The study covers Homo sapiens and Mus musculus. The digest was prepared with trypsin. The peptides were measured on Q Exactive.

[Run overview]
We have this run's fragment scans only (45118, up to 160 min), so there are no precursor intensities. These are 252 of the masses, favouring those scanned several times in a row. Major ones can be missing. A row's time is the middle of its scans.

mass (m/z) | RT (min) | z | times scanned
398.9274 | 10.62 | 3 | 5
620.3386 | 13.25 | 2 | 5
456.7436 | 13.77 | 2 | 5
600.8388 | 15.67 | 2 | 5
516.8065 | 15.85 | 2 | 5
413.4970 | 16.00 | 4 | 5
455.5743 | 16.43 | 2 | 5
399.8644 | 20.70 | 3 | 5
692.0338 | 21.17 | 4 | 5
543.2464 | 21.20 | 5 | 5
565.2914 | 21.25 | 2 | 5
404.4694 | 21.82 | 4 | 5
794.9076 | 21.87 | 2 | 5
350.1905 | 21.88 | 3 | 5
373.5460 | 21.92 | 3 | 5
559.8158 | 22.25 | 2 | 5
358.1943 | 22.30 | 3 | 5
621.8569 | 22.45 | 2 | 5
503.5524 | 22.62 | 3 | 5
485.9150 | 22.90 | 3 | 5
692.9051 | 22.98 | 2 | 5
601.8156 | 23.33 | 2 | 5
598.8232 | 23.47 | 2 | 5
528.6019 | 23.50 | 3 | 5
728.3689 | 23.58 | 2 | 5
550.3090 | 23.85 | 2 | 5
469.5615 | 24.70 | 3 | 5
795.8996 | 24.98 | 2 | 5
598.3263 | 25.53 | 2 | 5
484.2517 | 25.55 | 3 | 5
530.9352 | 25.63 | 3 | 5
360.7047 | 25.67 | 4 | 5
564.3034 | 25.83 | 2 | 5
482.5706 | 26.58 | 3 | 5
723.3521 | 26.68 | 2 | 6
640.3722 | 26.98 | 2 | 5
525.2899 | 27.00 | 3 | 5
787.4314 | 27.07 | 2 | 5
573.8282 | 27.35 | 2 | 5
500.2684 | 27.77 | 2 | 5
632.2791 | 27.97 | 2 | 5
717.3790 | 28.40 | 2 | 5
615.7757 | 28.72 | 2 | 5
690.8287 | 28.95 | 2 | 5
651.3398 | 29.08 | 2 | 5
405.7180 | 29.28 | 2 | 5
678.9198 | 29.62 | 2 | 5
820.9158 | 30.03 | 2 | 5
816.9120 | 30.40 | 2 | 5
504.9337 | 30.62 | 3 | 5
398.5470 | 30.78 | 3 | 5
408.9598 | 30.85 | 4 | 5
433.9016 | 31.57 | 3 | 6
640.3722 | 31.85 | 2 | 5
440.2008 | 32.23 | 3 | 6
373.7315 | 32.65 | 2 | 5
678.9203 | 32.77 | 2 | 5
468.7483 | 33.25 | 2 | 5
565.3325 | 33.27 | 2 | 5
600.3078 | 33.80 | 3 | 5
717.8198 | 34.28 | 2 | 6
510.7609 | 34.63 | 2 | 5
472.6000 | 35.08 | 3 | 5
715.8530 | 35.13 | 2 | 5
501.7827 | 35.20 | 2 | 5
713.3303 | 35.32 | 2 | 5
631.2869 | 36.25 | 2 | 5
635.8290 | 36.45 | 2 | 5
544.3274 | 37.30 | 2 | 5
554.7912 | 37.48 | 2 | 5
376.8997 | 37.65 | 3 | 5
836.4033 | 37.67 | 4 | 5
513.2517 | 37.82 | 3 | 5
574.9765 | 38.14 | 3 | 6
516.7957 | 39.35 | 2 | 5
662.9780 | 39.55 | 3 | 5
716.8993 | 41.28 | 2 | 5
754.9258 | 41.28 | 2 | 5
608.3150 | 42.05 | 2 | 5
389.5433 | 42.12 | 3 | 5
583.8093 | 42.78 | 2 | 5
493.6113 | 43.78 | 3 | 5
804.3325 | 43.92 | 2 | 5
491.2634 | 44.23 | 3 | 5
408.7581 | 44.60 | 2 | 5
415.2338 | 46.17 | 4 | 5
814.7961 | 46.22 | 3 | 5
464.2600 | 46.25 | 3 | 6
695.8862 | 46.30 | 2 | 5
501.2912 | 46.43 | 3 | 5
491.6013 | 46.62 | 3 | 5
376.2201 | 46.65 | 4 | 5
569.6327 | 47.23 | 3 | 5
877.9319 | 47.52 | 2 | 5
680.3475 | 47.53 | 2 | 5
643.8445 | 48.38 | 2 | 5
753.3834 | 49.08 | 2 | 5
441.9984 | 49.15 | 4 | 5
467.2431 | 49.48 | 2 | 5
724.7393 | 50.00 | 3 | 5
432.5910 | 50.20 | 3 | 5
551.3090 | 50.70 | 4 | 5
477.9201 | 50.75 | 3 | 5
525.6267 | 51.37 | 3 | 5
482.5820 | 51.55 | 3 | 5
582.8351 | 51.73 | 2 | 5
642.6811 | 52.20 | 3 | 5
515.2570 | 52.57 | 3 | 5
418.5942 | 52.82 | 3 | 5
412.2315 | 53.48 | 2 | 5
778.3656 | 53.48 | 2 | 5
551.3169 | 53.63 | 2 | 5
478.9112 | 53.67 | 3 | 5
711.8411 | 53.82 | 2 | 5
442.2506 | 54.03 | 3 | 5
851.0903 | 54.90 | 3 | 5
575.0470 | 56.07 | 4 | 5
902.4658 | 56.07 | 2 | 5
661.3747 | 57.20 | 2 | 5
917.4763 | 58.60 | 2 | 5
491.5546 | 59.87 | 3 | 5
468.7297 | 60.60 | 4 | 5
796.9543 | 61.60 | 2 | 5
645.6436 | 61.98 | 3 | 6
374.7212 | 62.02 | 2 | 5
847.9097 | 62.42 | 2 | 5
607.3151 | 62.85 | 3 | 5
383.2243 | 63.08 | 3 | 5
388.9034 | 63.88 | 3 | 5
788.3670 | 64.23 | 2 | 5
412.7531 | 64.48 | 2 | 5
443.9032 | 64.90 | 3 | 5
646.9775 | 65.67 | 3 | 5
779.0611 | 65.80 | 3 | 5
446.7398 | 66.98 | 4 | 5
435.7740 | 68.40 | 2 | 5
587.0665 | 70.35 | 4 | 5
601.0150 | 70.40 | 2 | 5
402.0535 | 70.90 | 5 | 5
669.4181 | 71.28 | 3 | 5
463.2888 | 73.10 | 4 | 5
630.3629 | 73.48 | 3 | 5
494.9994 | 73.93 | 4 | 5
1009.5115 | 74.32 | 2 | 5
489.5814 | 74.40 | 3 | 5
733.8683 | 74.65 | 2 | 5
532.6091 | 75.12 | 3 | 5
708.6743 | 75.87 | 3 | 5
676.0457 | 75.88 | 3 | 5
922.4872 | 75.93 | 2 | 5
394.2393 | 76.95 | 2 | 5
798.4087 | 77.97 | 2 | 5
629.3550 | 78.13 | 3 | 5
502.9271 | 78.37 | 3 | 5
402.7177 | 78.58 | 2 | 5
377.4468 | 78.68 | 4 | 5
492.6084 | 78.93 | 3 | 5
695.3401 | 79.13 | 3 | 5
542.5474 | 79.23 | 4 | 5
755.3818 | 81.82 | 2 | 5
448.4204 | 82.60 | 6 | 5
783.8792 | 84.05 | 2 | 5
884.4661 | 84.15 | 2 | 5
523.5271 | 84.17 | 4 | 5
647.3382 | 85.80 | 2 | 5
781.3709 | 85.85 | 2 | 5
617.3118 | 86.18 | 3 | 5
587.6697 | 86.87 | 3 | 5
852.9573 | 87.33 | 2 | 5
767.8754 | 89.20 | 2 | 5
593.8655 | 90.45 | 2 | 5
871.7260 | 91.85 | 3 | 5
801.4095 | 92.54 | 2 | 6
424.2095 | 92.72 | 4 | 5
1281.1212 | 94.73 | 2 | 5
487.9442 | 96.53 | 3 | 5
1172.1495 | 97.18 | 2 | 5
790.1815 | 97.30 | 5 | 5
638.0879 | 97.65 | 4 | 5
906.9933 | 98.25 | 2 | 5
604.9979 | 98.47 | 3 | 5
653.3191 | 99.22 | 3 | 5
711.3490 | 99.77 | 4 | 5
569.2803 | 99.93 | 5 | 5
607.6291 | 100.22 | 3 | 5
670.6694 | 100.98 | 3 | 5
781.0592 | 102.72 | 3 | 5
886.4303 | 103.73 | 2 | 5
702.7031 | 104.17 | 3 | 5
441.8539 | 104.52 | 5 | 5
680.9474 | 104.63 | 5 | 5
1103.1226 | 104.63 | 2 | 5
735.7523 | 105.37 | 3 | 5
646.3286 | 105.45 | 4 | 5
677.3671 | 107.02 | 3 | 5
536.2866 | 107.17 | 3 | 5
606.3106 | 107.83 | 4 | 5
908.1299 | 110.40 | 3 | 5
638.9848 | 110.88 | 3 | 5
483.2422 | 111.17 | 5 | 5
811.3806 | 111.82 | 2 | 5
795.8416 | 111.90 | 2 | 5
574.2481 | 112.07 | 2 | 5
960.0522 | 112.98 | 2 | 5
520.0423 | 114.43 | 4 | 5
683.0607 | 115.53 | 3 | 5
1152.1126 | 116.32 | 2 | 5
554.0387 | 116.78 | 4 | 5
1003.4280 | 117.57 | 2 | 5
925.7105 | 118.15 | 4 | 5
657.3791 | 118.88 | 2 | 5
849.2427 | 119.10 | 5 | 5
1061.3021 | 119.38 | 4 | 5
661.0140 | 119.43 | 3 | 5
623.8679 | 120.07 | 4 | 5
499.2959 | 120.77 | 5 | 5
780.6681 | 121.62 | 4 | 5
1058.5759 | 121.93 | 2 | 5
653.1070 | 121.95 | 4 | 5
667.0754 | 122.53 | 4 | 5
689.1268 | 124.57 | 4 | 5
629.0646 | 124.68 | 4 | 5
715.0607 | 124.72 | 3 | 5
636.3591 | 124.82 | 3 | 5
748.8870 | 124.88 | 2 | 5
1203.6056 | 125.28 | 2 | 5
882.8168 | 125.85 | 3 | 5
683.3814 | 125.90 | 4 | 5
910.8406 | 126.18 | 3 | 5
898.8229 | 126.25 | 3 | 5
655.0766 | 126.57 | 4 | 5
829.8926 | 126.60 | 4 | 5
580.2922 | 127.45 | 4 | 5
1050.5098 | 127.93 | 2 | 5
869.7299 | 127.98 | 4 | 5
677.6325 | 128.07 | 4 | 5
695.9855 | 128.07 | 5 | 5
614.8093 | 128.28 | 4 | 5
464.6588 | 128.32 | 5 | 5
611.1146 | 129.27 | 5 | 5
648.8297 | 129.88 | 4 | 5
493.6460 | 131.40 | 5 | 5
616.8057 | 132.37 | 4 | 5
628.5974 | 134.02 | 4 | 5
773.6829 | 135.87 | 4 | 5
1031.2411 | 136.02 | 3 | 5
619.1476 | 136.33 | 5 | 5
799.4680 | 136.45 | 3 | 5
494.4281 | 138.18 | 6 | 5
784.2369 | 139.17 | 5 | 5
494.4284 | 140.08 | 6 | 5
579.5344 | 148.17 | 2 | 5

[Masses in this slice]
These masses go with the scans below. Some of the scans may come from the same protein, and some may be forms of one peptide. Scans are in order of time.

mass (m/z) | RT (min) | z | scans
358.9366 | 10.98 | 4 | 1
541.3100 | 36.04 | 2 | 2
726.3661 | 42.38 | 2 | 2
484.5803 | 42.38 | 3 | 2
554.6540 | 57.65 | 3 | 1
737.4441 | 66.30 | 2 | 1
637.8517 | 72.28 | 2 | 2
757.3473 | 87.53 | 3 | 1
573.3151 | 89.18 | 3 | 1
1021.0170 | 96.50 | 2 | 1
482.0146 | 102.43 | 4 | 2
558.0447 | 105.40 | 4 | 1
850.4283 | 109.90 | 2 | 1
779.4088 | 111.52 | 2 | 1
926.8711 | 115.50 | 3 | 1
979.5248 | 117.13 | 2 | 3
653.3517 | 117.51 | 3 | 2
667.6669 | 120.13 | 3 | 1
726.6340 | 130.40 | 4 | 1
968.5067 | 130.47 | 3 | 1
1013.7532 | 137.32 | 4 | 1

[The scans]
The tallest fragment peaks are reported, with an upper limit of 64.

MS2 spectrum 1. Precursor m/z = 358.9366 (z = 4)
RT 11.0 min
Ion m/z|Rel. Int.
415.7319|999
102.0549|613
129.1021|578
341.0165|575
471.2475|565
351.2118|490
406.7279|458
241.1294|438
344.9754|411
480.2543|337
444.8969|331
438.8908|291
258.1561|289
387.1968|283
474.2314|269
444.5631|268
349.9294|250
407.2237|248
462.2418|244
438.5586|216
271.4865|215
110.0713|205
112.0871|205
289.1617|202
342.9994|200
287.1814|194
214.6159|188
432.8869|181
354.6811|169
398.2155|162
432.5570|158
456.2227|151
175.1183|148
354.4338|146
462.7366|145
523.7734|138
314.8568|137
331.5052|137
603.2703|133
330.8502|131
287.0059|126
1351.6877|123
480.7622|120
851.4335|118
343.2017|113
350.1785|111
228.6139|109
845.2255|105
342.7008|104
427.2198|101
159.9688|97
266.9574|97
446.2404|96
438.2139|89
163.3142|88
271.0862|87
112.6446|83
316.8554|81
Labelled peaks: y1 +R (175.1183), y2 +N (289.1617), y4++ +KR (287.1814), y5++ +Q (351.2118), y6++ +E (415.7319), y7++ +E (480.2543), y8++ +S (523.7734), y10+++ +RE (444.5631), b2 +TR (258.1561), b3 +E (387.1968), b4 +S (474.2314), b5 +E (603.2703), y5-NH3++ (342.7008), y6-H2O++ (406.7279), y6-NH3++ (407.2237), y7-H2O++ (471.2475), b2-NH3 (241.1294), b4-H2O (456.2227), b4-H2O++ (228.6139), prec-H2O++++ (354.4338), prec-NH3++++ (354.6811), immonium E (102.0549), immonium R-NH3 (112.0871), y10+++ isotope (444.8969)
Top hit: TRESEEQKRNR (confidence 99%)
Source protein: Glutamate dehydrogenase 1, mitochondrial (GLUD1, P00367)

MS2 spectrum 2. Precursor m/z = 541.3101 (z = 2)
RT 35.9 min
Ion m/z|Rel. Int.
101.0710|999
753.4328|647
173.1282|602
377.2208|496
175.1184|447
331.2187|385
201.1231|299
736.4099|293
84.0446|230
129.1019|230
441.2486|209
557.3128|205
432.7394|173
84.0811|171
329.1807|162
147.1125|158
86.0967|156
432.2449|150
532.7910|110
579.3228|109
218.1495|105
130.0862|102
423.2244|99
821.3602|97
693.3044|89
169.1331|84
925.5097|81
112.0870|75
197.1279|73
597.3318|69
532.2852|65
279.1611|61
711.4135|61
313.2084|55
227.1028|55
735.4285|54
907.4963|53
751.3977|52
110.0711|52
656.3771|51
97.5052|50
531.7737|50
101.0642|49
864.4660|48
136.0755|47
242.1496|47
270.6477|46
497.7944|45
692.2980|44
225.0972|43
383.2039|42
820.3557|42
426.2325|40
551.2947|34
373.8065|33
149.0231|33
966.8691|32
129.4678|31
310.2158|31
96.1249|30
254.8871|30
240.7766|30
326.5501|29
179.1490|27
Labelled peaks: y1 +R (175.1184), y2 +R (331.2187), y4 +PE (557.3128), y4++ (279.1611), y5 +V (656.3771), y6 +P (753.4328), y6++ (377.2208), y7++ +Q (441.2486), y8++ +L (497.7944), b2 +SL (201.1231), b3 +Q (329.1807), b4 +P (426.2325), b7 +VPE (751.3977), b8 +R (907.4963), y2-H2O (313.2084), y4-NH3++ (270.6477), y6-H2O (735.4285), y6-NH3 (736.4099), y7-NH3 (864.4660), y7-H2O++ (432.2449), y7-NH3++ (432.7394), a2 (173.1282), prec-NH3++ (532.7910), int. PV-CO (169.1331), int. PV (197.1279), int. PE (227.1028), int. LQ (242.1496), int. PER (383.2039), int. PVPE (423.2244), int. PVPER (579.3228), immonium E-H2O (84.0446), immonium L/I (86.0967), immonium Q (101.0710), immonium R-NH3 (112.0870)
Top hit: SLQPVPERR (confidence 99%)
Source protein: Xaa-Pro aminopeptidase 3 (XPNPEP3, Q9NQH7)

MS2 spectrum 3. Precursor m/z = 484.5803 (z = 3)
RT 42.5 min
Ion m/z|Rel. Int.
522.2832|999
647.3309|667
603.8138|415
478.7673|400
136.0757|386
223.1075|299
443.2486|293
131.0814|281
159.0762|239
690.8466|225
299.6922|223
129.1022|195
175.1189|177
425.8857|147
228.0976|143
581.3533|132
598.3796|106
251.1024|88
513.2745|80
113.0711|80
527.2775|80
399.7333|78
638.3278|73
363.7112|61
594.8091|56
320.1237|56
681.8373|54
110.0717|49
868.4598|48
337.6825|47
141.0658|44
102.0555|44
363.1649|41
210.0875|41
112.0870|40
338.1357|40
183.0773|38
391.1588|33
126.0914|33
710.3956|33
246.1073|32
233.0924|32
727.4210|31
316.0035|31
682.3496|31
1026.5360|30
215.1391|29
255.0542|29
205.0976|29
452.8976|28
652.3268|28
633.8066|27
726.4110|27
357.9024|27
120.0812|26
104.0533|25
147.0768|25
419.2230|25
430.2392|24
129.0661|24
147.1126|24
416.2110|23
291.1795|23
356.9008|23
Labelled peaks: y1 +R (175.1189), y5 (598.3796), y5++ (299.6922), y6 +E (727.4210), y7++ +A (399.7333), y8++ +S (443.2486), y9++ +A (478.7673), y10++ +S (522.2832), y11++ +Y (603.8138), y12++ +S (647.3309), y13++ +S (690.8466), b2 +AS (159.0762), b3 +S (246.1073), y5-NH3 (581.3533), y5-NH3++ (291.1795), y6-NH3 (710.3956), y8-NH3 (868.4598), y10-NH3 (1026.5360), y10-H2O++ (513.2745), y11-H2O++ (594.8091), y12-H2O++ (638.3278), y13-H2O++ (681.8373), b2-H2O (141.0658), b3-H2O (228.0976), b4-H2O (391.1588), a2 (131.0814), int. SY-CO (223.1075), int. SY-H2O (233.0924), int. SY (251.1024), int. SSY-H2O (320.1237), int. SSY (338.1357), immonium E (102.0555), immonium R-NH3 (112.0870), immonium Y (136.0757)
Top hit: ASSYSASAEPARVR (confidence 99%)
Source protein: Enoyl-[acyl-carrier-protein] reductase, mitochondrial (MECR, Q9BV79)

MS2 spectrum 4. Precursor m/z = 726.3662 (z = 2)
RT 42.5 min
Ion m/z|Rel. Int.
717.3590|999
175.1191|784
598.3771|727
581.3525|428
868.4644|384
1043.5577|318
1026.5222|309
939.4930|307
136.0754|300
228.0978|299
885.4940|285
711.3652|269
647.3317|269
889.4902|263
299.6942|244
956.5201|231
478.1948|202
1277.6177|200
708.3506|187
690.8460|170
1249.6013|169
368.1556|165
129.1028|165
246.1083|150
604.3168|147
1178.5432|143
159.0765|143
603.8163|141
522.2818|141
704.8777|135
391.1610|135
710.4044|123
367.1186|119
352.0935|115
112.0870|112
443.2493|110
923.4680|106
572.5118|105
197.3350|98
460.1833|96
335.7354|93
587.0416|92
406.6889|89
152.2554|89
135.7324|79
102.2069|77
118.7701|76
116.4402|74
The same neutral mass as scan 3, at another charge and at about the same time. Shared peaks include scan 3's b3, y1, y5, y8++, y10++, y11++, y12++ and y13++.
Labelled peaks: y1 +R (175.1191), y5 (598.3771), y8 +SAE (885.4940), y8++ (443.2493), y9 +A (956.5201), y10 +S (1043.5577), y10++ (522.2818), y11++ +Y (603.8163), y12++ +S (647.3317), y13++ +S (690.8460), b2 +AS (159.0765), b3 +S (246.1083), b12 (1178.5432), b13 +V (1277.6177), y5-NH3 (581.3525), y8-NH3 (868.4644), y9-NH3 (939.4930), y10-NH3 (1026.5222), b3-H2O (228.0978), b4-H2O (391.1610), b5-H2O (478.1948), prec-H2O++ (717.3590), immonium R-NH3 (112.0870), immonium Y (136.0754), y11++ isotope (604.3168)
Top hit: ASSYSASAEPARVR (confidence 99%)
Source protein: Enoyl-[acyl-carrier-protein] reductase, mitochondrial (MECR, Q9BV79)

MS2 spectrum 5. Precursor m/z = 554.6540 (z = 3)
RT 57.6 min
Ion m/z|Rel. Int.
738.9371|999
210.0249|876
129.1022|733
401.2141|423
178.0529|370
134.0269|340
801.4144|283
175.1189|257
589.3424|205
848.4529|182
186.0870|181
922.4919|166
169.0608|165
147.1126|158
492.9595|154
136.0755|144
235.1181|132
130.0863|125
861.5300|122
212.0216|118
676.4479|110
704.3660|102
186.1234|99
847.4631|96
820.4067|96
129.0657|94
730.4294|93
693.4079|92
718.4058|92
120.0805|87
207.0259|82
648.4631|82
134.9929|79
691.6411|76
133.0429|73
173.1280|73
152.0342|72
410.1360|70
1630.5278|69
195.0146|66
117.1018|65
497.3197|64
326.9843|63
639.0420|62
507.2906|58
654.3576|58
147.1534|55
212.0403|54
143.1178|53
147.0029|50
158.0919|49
Labelled peaks: y1 +R (175.1189), y5 (589.3424), y6 +D (704.3660), y7 +P (801.4144), y7++ (401.2141), y9++ +LV (507.2906), y13++ (738.9371), y13+++ (492.9595), b2 +GQ (186.0870), b8 (861.5300), y13-NH3++ (730.4294), b2-NH3 (169.0608), a2 (158.0919), int. PLRPLV (676.4479)
Top hit: GQPLRPLVPDASKQR (confidence 90%)
Source protein: PDZ and LIM domain protein 7 (PDLIM7, Q9NR12)

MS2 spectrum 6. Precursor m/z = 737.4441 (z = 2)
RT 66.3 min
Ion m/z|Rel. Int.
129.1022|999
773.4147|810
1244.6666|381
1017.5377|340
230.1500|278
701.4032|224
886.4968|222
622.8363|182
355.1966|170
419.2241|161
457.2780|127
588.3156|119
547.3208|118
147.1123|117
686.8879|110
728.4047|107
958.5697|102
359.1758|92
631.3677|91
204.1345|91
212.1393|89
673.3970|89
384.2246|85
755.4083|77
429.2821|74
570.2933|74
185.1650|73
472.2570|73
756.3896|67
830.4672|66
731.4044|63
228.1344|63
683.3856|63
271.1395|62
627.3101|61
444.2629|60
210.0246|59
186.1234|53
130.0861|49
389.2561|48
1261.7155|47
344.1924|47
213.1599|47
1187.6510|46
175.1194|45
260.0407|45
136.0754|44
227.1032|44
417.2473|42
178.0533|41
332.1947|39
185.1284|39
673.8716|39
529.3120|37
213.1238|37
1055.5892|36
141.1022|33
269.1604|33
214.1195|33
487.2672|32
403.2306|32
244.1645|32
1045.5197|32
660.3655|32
Labelled peaks: y1 +K (147.1123), y4 +QGA (403.2306), y6 +KE (660.3655), y7 +A (731.4044), y8 +V (830.4672), y9 +K (958.5697), y10++ +V (529.3120), y12 +GF (1261.7155), y12++ (631.3677), b2 +VL (213.1599), b4 +GF (417.2473), y1-H2O (129.1022), y1-NH3 (130.0861), a2 (185.1650), a4 (389.2561)
Top hit: VLGFVKVAKEQGAK (confidence 90%)
Source protein: 4-trimethylaminobutyraldehyde dehydrogenase (ALDH9A1, P49189)

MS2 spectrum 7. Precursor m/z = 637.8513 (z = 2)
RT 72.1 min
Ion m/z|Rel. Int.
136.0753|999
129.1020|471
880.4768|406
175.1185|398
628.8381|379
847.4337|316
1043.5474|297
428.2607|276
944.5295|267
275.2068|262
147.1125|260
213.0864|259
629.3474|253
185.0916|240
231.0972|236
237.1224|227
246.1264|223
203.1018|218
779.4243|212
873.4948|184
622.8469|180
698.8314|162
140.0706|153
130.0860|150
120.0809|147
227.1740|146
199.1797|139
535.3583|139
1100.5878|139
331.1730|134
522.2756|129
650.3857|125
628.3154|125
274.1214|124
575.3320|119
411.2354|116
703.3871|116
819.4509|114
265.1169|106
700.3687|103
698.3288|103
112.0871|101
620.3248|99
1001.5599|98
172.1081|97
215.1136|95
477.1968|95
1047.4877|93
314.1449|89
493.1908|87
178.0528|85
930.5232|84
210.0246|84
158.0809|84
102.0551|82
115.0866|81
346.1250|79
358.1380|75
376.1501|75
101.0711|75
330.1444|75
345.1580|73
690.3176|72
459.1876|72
Labelled peaks: y1 +R (175.1185), y4 +PVG (428.2607), y5 +F (575.3320), y6 +Q (703.3871), y8 +GL (873.4948), y9 +A (944.5295), b3 +SSR (331.1730), b7 (700.3687), b8 +F (847.4337), b10 +PV (1043.5474), b10++ (522.2756), b11 +G (1100.5878), y2-NH3 (215.1136), y4-NH3 (411.2354), b3-NH3 (314.1449), a8 (819.4509), prec-H2O++ (628.8381), prec-NH3++ (629.3474), immonium Q (101.0711), immonium R-NH3 (112.0871), immonium F (120.0809)
Top hit: SSRAGLQFPVGR (confidence 99%)
Source protein: Histone H2A type 1-B/E (H2AC4, P04908) (or a close relative)
Likely interfering peptide: ETYTEDFIKK/2 at m/z 637.32, with y1 (147.1125), b2 (231.0972), y2 (275.2068), y4 (535.3583), y5 (650.3857), y6 (779.4243), y7 (880.4768)

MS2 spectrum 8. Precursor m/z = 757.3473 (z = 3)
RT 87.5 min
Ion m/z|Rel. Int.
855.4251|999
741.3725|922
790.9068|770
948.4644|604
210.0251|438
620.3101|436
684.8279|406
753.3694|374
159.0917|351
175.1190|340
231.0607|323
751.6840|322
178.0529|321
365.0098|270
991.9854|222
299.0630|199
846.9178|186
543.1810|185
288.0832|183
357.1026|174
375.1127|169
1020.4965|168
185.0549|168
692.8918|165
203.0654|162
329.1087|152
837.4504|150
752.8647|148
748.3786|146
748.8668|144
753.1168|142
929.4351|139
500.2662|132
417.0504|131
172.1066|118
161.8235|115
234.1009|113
Labelled peaks: y1 +R (175.1190), y10++ (620.3101), y11++ +E (684.8279), y12++ +I (741.3725), y13++ +V (790.9068), y14++ +E (855.4251), y15++ +W (948.4644), y16++ +S (991.9854), y17++ +G (1020.4965), b2 +DD (231.0607), b3 +G (288.0832), b4 +S (375.1127), y14-NH3++ (846.9178), b4-H2O (357.1026), b5-H2O (543.1810), a2 (203.0654), prec-NH3+++ (751.6840), immonium W (159.0917)
Top hit: DDGSWEVIEGYRAQHSQHR (confidence 99%)
Source protein: Glutamate dehydrogenase 1, mitochondrial (GLUD1, P00367) (or a close relative)

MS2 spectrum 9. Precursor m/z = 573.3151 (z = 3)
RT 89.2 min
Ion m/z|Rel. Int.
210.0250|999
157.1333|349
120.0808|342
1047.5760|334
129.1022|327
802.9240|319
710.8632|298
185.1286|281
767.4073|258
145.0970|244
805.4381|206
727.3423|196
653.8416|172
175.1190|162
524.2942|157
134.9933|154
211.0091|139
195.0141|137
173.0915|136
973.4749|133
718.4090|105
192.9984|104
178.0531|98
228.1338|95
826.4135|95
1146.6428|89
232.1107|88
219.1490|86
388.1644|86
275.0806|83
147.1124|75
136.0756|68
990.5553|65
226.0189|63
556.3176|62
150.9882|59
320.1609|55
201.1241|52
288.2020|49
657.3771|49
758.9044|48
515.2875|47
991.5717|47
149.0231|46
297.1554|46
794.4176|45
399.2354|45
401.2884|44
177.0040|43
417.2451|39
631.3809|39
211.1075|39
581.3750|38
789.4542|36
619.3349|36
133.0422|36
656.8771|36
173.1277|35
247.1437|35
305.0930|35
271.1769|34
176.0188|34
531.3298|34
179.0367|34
Labelled peaks: y1 +R (175.1190), y2 +L (288.2020), y3 +L (401.2884), y5 +TE (631.3809), y6 +S (718.4090), y7 +S (805.4381), y9 +GK (990.5553), y10 +G (1047.5760), y10++ (524.2942), y11 +V (1146.6428), y12++ +C(cam) (653.8416), y13++ +N (710.8632), y14++ +L (767.4073), y15++ +A (802.9240), b2 +LA (185.1286), y2-NH3 (271.1769), y10-H2O++ (515.2875), y15-NH3++ (794.4176), a2 (157.1333), int. LNC(cam) (388.1644), immonium C(cam) (133.0422)
Top hit: LALNC(cam)VGGKSSTELLR (confidence 99%)
Source protein: Enoyl-[acyl-carrier-protein] reductase, mitochondrial (MECR, Q9BV79)

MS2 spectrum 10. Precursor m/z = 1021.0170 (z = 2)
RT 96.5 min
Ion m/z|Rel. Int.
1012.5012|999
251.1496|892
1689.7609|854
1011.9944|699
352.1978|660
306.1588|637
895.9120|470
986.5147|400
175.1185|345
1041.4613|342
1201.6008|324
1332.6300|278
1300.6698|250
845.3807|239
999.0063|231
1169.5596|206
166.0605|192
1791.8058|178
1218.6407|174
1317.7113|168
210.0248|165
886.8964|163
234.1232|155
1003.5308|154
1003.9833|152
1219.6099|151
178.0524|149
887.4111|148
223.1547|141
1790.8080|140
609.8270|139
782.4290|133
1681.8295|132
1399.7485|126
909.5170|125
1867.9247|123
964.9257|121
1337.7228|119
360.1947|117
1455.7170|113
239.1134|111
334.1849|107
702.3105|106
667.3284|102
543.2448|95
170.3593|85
Labelled peaks: y1 +R (175.1185), y4 +GGA (360.1947), y9 (1003.5308), y11 +SQ (1218.6407), y11++ (609.8270), y12 +V (1317.7113), y14++ +FV (782.4290), b15 (1681.8295), y9-NH3 (986.5147), y11-NH3 (1201.6008), y12-NH3 (1300.6698), y13-NH3 (1399.7485), prec-H2O++ (1011.9944), prec-NH3++ (1012.5012)
Top hit: MSTGTFVVSQPLNYRGGAR (confidence 90%)
Source protein: 4-trimethylaminobutyraldehyde dehydrogenase (ALDH9A1, P49189)

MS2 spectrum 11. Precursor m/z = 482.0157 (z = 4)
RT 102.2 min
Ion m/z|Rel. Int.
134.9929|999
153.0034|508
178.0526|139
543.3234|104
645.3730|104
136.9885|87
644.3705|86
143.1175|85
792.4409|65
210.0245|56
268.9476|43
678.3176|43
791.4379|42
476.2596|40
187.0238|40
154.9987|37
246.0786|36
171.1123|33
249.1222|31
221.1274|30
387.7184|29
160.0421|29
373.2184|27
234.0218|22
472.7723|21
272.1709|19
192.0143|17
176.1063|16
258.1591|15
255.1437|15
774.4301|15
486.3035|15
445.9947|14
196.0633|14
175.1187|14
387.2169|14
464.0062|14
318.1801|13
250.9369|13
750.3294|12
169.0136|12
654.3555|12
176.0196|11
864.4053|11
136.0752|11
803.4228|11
Labelled peaks: -
Top hit: unknown

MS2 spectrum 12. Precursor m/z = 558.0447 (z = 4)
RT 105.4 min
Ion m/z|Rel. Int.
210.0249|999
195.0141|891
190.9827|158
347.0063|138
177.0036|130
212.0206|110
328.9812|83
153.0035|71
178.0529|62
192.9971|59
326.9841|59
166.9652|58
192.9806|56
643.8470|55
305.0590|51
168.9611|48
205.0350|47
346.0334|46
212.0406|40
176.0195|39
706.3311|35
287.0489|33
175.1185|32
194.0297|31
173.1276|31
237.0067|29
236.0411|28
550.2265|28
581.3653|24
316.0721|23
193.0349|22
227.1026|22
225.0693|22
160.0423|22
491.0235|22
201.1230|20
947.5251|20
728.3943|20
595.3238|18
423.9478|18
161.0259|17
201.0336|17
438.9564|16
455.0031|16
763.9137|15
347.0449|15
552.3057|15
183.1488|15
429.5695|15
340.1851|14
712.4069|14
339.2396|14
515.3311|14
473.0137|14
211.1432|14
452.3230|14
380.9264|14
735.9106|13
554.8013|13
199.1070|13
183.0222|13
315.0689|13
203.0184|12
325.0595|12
Labelled peaks: y1 +R (175.1185), y6 (706.3311), y8 +LK (947.5251), y10++ +EL (595.3238), y11++ +P (643.8470), y11+++ (429.5695), b3 +KPL (339.2396), b4 +L (452.3230), b5 +E (581.3653), b6 +M (712.4069)
Top hit: KPLLEMN(deam)DPELLKETTEAR with an M+1 precursor (confidence 60%); or KPLLEMNDPELLKETTEAR with an M+2 precursor (confidence 10%)
Source protein: Ribosome-releasing factor 2, mitochondrial (GFM2, Q969S9), if the peptide is right

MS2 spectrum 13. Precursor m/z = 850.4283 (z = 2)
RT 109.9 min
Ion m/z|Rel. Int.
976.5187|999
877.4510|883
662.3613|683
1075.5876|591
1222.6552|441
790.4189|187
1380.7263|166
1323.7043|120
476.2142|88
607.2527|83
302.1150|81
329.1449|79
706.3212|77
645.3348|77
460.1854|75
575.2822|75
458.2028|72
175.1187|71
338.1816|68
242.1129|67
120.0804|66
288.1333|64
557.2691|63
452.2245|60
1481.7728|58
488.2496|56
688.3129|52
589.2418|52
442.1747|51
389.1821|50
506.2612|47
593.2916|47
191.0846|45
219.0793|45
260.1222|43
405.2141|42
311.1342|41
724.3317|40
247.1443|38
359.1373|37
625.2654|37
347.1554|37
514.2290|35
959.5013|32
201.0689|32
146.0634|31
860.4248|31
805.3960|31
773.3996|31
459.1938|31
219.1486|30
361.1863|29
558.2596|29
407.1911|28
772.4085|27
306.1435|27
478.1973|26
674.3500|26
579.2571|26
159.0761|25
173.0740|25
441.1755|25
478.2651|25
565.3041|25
Compared with scan 10, the neutral mass is about 341.18 Da lighter. The peaks in common include scan 10's y1. Moved by the same mass: scan 10's y9 to 662.3613 (y5 here), y11 to 877.4510 (y7 here), y12 to 976.5187 (y8 here).
Labelled peaks: y1 +R (175.1187), y2 +Y (338.1816), y3 +N (452.2245), y4 +L (565.3041), y5 +P (662.3613), y6 +Q (790.4189), y7 +S (877.4510), y8 +V (976.5187), y9 +V (1075.5876), y10 +F (1222.6552), y11 +T (1323.7043), y12 +G (1380.7263), y13 +T (1481.7728), b2 +MS (219.0793), b5 +TGT (478.1973), b6 +F (625.2654), b7 +V (724.3317), y5-NH3 (645.3348), y6-NH3 (773.3996), y7-NH3 (860.4248), y8-NH3 (959.5013), b2-H2O (201.0689), b3-H2O (302.1150), b4-H2O (359.1373), b5-H2O (460.1854), b6-H2O (607.2527), b7-H2O (706.3212), b8-H2O (805.3960), a2 (191.0846), int. TG (159.0761), int. FV-CO (219.1486), int. TGT-H2O (242.1129), int. FV (247.1443), int. TGT (260.1222), int. GTF-H2O (288.1333), int. GTF (306.1435), int. STGT (347.1554), int. GTFV (405.2141), int. TGTF (407.1911), int. PLNY (488.2496), immonium F (120.0804)
Top hit: MSTGTFVVSQPLNYR (confidence 99%)
Source protein: 4-trimethylaminobutyraldehyde dehydrogenase (ALDH9A1, P49189)

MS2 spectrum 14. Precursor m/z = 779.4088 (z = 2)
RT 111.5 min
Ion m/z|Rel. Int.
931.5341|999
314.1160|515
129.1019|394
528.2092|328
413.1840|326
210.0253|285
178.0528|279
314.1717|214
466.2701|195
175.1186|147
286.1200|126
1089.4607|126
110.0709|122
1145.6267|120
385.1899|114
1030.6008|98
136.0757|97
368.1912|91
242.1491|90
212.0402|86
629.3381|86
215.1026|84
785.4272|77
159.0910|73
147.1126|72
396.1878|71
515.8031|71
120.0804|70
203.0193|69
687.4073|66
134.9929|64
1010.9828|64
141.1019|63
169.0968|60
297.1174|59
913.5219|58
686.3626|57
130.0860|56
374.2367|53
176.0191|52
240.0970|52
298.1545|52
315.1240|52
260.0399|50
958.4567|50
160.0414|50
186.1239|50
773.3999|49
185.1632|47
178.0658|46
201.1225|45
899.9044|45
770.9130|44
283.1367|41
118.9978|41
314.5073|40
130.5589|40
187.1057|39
Labelled peaks: y1 +K (147.1126), y4 +AGV (374.2367), y8 (687.4073), y10 +PF (931.5341), y10++ (466.2701), y11 +V (1030.6008), y11++ (515.8031), y12 +D (1145.6267), b3 +C(pyrocam)AV (314.1160), b4 +V (413.1840), b5 +D (528.2092), y1-H2O (129.1019), y1-NH3 (130.0860), a3 (286.1200), a4 (385.1899), int. VD-CO (187.1057), int. VD (215.1026), int. VVD (314.1717), immonium F (120.0804)
Top hit: C(pyrocam)AVVDVPFGGAKAGVK (confidence 40%)
Source protein: Glutamate dehydrogenase 1, mitochondrial (GLUD1, P00367) (or a close relative), if the peptide is right

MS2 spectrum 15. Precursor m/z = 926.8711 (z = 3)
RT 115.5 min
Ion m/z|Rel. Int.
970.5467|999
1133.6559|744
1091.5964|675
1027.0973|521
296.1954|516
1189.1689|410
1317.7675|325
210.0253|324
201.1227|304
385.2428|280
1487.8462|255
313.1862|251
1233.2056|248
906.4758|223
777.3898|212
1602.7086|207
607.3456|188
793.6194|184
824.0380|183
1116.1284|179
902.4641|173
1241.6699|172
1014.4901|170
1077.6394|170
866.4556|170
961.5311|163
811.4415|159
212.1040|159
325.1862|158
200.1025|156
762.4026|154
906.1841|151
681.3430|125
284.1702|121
Labelled peaks: y2 +HK (284.1702), y7 (866.4556), y9 +PK (1091.5964), y11 +LL (1317.7675), y13 +AV (1487.8462), y17++ (970.5467), y18++ +L (1027.0973), y21++ +GGV (1133.6559), y23++ +AQ (1233.2056), b2 +VT (201.1227), b4 +IA (385.2428), y22-NH3++ (1189.1689), b3-H2O (296.1954), int. AQ (200.1025), int. PN (212.1040), int. IAQ (313.1862), int. LPN (325.1862)
Top hit: VTIAQGGVLPNIQAVLLPKKTESHHK (confidence 90%)
Source protein: Histone H2A type 1-B/E (H2AC4, P04908) (or a close relative)

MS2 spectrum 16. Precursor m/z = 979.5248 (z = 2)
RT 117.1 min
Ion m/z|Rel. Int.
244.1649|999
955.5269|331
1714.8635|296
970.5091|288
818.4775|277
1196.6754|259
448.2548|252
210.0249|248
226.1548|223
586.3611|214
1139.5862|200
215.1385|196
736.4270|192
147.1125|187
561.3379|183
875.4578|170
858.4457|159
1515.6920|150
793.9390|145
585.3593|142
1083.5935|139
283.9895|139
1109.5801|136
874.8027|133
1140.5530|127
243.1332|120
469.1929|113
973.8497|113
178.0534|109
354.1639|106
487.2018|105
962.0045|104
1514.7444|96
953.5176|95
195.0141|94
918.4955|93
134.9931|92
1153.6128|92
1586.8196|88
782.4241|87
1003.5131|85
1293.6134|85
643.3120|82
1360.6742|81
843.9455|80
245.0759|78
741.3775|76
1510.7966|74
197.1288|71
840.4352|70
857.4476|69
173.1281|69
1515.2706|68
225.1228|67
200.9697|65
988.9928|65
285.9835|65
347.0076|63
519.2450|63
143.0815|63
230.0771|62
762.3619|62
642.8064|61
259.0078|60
Labelled peaks: y1 +K (147.1125), y2 +P (244.1649), y4 +GF (448.2548), y5 +L (561.3379), y8 +GSI (818.4775), y9 +H (955.5269), y10 +Q (1083.5935), y11 +L (1196.6754), y13++ +FK (736.4270), y14++ +D (793.9390), y15++ +E (858.4457), b2 +EL (243.1332), b4 +ED (487.2018), b6 +FK (762.3619), b7 +L (875.4578), b8 +Q (1003.5131), b9 +H (1140.5530), b11++ +GS (642.8064), b13 +IL (1510.7966), b15 +GF (1714.8635), y2-H2O (226.1548), b2-H2O (225.1228), b3-H2O (354.1639), b4-H2O (469.1929), b7-H2O (857.4476), a2 (215.1385), prec-H2O++ (970.5091), int. ED (245.0759), b11++ isotope (643.3120)
Top hit: ELEDFKLQHGSILGFPK (confidence 99%)
Source protein: Glutamate dehydrogenase 1, mitochondrial (GLUD1, P00367) (or a close relative)

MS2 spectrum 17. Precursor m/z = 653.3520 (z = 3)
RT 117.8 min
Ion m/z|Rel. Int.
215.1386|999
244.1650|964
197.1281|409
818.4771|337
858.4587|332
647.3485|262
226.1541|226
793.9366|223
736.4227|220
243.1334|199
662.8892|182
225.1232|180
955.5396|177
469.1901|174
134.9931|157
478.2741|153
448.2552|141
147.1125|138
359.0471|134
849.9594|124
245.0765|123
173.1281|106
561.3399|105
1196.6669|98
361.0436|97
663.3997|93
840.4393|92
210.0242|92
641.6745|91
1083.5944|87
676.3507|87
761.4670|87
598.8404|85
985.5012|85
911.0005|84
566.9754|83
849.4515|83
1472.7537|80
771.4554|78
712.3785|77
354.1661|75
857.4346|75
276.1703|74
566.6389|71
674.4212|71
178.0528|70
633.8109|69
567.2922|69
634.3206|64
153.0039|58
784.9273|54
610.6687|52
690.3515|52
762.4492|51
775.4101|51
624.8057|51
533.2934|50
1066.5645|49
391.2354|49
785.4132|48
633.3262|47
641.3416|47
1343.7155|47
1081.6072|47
The same neutral mass as scan 16, at another charge. Recurring here: scan 16's y5, y8, y9, y10, y11, y13++, y14++ and y15++.
Labelled peaks: y1 +K (147.1125), y2 +P (244.1650), y3 +F (391.2354), y4 +G (448.2552), y5 +L (561.3399), y6 +I (674.4212), y8 +GS (818.4771), y9 +H (955.5396), y9++ (478.2741), y10 +Q (1083.5944), y11 +L (1196.6669), y11++ (598.8404), y12++ +K (662.8892), y13++ +F (736.4227), y14++ +D (793.9366), y15++ +E (858.4587), b2 +EL (243.1334), y2-H2O (226.1541), y10-NH3 (1066.5645), y10-H2O++ (533.2934), y14-H2O++ (784.9273), y15-H2O++ (849.4515), b2-H2O (225.1232), b3-H2O (354.1661), b4-H2O (469.1901), b7-H2O (857.4346), b8-H2O (985.5012), b11-H2O++ (633.8109), b12-H2O++ (690.3515), b14-H2O++ (775.4101), a2 (215.1386), prec-H2O+++ (647.3485), int. ED (245.0765), int. FK (276.1703), y15-H2O++ isotope (849.9594)
Top hit: ELEDFKLQHGSILGFPK (confidence 99%)
Source protein: Glutamate dehydrogenase 1, mitochondrial (GLUD1, P00367) (or a close relative)

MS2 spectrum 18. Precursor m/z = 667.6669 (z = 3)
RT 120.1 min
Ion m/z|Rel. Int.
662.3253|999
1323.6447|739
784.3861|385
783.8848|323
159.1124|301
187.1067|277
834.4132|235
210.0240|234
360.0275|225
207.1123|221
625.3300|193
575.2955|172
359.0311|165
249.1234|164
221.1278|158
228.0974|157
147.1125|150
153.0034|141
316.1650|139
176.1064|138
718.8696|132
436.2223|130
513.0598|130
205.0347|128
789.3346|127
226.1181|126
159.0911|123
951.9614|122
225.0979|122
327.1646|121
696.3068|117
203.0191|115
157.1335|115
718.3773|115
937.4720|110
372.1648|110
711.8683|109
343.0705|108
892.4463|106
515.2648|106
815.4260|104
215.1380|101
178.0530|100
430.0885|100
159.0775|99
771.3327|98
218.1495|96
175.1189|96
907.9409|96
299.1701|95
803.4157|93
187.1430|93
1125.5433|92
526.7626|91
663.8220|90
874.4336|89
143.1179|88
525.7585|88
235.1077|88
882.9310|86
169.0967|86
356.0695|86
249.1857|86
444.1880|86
Labelled peaks: y1 +K (147.1125), y2 +A (218.1495), y4 +MS (436.2223), y6 +ME (696.3068), y8 +KI (937.4720), y10 +GM (1125.5433), y12 +PT (1323.6447), y12++ (662.3253), y13++ +V (711.8683), y15++ +GS (783.8848), y16++ +T (834.4132), y17++ +F (907.9409), b2 +VS (187.1067), b14++ (718.8696), y9-H2O++ (525.7585), b2-H2O (169.0967), b3-H2O (316.1650), a2 (159.1124), int. TG (159.0775), int. SF-CO (207.1123), int. FT-CO (221.1278), int. SF (235.1077), int. FT (249.1234), int. PTGMK (515.2648), y15++ isotope (784.3861)
Top hit: VSFTGSVPTGMKIMEMSAK (confidence 99%)
Source protein: 4-trimethylaminobutyraldehyde dehydrogenase (ALDH9A1, P49189)

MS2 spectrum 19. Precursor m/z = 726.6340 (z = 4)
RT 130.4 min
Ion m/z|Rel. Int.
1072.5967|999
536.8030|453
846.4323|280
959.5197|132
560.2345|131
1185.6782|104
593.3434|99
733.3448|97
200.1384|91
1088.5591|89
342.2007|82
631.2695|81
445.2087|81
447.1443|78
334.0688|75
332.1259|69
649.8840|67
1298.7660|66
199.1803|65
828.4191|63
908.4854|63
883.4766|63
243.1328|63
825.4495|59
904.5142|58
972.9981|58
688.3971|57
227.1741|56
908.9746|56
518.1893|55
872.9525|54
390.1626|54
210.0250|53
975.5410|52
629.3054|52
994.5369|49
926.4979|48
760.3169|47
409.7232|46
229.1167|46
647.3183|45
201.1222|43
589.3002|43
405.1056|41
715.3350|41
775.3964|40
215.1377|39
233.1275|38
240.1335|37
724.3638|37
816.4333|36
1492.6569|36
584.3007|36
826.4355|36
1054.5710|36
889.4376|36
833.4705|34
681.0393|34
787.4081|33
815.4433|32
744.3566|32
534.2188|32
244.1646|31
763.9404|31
Labelled peaks: y7 (833.4705), y8 +A (904.5142), y9 +A (975.5410), y10 +P (1072.5967), y10++ (536.8030), y11 +I (1185.6782), y11++ (593.3434), y12 +L (1298.7660), y12++ (649.8840), y14++ +DI (763.9404), y15++ +C (815.4433), y16++ +D (872.9525), y17++ +A (908.4854), y18++ +E (972.9981), b2 +AK (200.1384), b5 +PYE (589.3002), b7 +GS (733.3448), b8 +I (846.4323), b9 +L (959.5197), b10 +E (1088.5591), b14 (1492.6569), y7-NH3 (816.4333), b7-H2O (715.3350), b8-H2O (828.4191), int. IL-CO (199.1803), int. SI (201.1222), int. LT (215.1377), int. IL (227.1741), int. DI (229.1167), int. PAA (240.1335), int. LE (243.1328), int. CDI (332.1259), int. DCD (334.0688), int. DIL (342.2007), int. PYE (390.1626), int. ADCD (405.1056), int. CDIL (445.2087), int. PYEGS (534.2188), int. PAASEK (584.3007)
Top hit: AKPYEGSILEADCDILIPAASEKQLTK (confidence 99%)
Source protein: Glutamate dehydrogenase 1, mitochondrial (GLUD1, P00367)

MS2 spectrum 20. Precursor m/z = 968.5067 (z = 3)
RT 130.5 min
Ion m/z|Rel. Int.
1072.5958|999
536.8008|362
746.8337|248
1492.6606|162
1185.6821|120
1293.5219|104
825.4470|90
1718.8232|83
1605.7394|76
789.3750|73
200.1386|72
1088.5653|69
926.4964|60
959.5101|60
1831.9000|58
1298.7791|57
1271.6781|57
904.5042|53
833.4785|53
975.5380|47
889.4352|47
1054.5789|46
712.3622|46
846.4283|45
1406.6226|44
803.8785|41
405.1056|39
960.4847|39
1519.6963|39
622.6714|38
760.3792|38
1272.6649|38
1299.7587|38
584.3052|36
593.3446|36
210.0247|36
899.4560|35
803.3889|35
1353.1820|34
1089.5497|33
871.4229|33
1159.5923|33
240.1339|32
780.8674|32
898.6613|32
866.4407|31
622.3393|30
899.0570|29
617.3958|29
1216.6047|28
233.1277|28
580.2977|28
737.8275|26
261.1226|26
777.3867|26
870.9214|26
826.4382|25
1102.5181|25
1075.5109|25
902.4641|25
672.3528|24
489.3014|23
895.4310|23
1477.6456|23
Same neutral mass as scan 19, at another charge and at about the same time. The peaks in common include that scan's y7, y8, y9, y10, y10++, y11, y11++ and y12.
Labelled peaks: y4 (489.3014), y5 +K (617.3958), y7 +SE (833.4785), y8 +A (904.5042), y9 +A (975.5380), y10 +P (1072.5958), y10++ (536.8008), y11 +I (1185.6821), y11++ (593.3446), y12 +L (1298.7791), b2 +AK (200.1386), b8 (846.4283), b9 +L (959.5101), b10 +E (1088.5653), b11 +A (1159.5923), b11++ (580.2977), b14 +DCD (1492.6606), b14++ (746.8337), b15 +I (1605.7394), b16 +L (1718.8232), b17 +I (1831.9000), y10-H2O (1054.5789), b14-H2O++ (737.8275), int. PY-CO (233.1277), int. PAA (240.1339), int. PY (261.1226), int. ADCD (405.1056), int. PAASEK (584.3052)
Top hit: AKPYEGSILEADCDILIPAASEKQLTK (confidence 99%)
Source protein: Glutamate dehydrogenase 1, mitochondrial (GLUD1, P00367)

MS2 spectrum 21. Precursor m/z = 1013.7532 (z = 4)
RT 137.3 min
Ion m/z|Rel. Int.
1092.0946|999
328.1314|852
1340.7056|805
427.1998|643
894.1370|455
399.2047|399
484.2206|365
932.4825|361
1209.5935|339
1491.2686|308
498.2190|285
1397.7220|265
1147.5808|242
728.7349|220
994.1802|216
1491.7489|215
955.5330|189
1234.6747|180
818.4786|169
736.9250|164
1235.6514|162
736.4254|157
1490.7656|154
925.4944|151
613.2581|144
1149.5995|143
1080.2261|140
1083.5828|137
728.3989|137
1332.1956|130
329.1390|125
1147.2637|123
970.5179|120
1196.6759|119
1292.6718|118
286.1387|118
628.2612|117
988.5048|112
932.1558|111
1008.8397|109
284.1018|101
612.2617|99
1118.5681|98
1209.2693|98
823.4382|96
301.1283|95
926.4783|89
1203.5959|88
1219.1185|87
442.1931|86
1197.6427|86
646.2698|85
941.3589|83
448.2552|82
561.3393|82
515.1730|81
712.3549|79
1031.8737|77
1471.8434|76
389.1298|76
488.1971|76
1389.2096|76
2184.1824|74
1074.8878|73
Against scan 16, the neutral mass is about 2093.95 Da heavier. Recurring here: scan 16's y4, y5, y8, y9, y10, y11 and y13++.
Labelled peaks: y4 (448.2552), y5 +L (561.3393), y8 +GSI (818.4786), y9 +H (955.5330), y10 +Q (1083.5828), y11 +L (1196.6759), y13 +FK (1471.8434), y13++ (736.4254), y19++ (1092.0946), y19+++ (728.3989), y20++ +D (1149.5995), y22++ +GI (1234.6747), y22+++ (823.4382), y24++ +PD (1340.7056), y24+++ (894.1370), y25++ +N (1397.7220), y25+++ (932.1558), y26++ +W (1490.7656), y26+++ (994.1802), y27+++ +I (1031.8737), y33+++ (1209.2693), b3 +C(pyrocam)IA (328.1314), b4 +V (427.1998), b5 +G (484.2206), b6 +E (613.2581), y17-H2O++ (970.5179), y21-NH3++ (1197.6427), y24-NH3++ (1332.1956), y25-NH3++ (1389.2096), b10-H2O (941.3589), a4 (399.2047), int. VGE (286.1387), int. WN (301.1283), int. GESD (389.1298), int. PDGID (498.2190), int. PKELED (712.3549), y19+++ isotope (728.7349), y13++ isotope (736.9250), y25+++ isotope (932.4825), y33+++ isotope (1209.5935), y26++ isotope (1491.2686)
Top hit: C(pyrocam)IAVGESDGSIWNPDGIDPKELEDFKLQHGSILGFPK (confidence 70%)
Source protein: Glutamate dehydrogenase 1, mitochondrial (GLUD1, P00367) (or a close relative), if the peptide is right

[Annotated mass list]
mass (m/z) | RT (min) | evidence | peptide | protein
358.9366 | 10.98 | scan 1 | TRESEEQKRNR | GLUD1
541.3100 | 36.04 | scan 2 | SLQPVPERR | XPNPEP3
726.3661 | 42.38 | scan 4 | ASSYSASAEPARVR | MECR
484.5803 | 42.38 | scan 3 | ASSYSASAEPARVR | MECR
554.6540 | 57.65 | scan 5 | GQPLRPLVPDASKQR | PDLIM7
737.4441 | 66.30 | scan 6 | VLGFVKVAKEQGAK | ALDH9A1
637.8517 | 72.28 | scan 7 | SSRAGLQFPVGR | H2AC4 (or a close relative)
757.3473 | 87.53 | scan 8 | DDGSWEVIEGYRAQHSQHR | GLUD1 (or a close relative)
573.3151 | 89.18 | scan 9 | LALNC(cam)VGGKSSTELLR | MECR
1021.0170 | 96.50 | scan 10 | MSTGTFVVSQPLNYRGGAR | ALDH9A1
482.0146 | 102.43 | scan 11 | not assigned | -
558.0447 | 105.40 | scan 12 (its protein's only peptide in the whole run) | KPLLEMN(deam)DPELLKETTEAR with an M+1 precursor (uncertain) | GFM2, if the peptide is right (rests on one peptide)
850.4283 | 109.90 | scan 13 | MSTGTFVVSQPLNYR | ALDH9A1
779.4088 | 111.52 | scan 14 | C(pyrocam)AVVDVPFGGAKAGVK (only a guess) | GLUD1 (or a close relative), if the peptide is right
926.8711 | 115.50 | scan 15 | VTIAQGGVLPNIQAVLLPKKTESHHK | H2AC4 (or a close relative)
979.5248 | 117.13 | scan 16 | ELEDFKLQHGSILGFPK | GLUD1 (or a close relative)
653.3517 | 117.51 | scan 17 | ELEDFKLQHGSILGFPK | GLUD1 (or a close relative)
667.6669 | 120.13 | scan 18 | VSFTGSVPTGMKIMEMSAK | ALDH9A1
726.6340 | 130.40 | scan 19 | AKPYEGSILEADCDILIPAASEKQLTK | GLUD1
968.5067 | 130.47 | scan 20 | AKPYEGSILEADCDILIPAASEKQLTK | GLUD1
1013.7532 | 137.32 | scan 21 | C(pyrocam)IAVGESDGSIWNPDGIDPKELEDFKLQHGSILGFPK (uncertain) | GLUD1 (or a close relative), if the peptide is right

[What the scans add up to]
- Scans 1, 8, 16, 17, 19 and 20: 4 peptides of Glutamate dehydrogenase 1, mitochondrial (GLUD1, P00367). These scans cover residues 91-101, 125-143 and 347-390 of its 558 residues. 2 of the peptides could also come from a close relative. Scans 14 and 21 may belong here too.
- Scans 3, 4 and 9: 2 peptides of Enoyl-[acyl-carrier-protein] reductase, mitochondrial (MECR, Q9BV79). These scans cover residues 31-44 and 259-274 of its 373 residues.
- Scans 6, 10, 13 and 18: 4 peptides of 4-trimethylaminobutyraldehyde dehydrogenase (ALDH9A1, P49189). These scans cover residues 1-19, 228-246 and 339-352 of its 494 residues.
- Scans 7 and 15: 2 peptides of Histone H2A type 1-B/E (H2AC4, P04908). These scans cover residues 19-30 and 101-126 of its 130 residues. Each could also come from a close relative.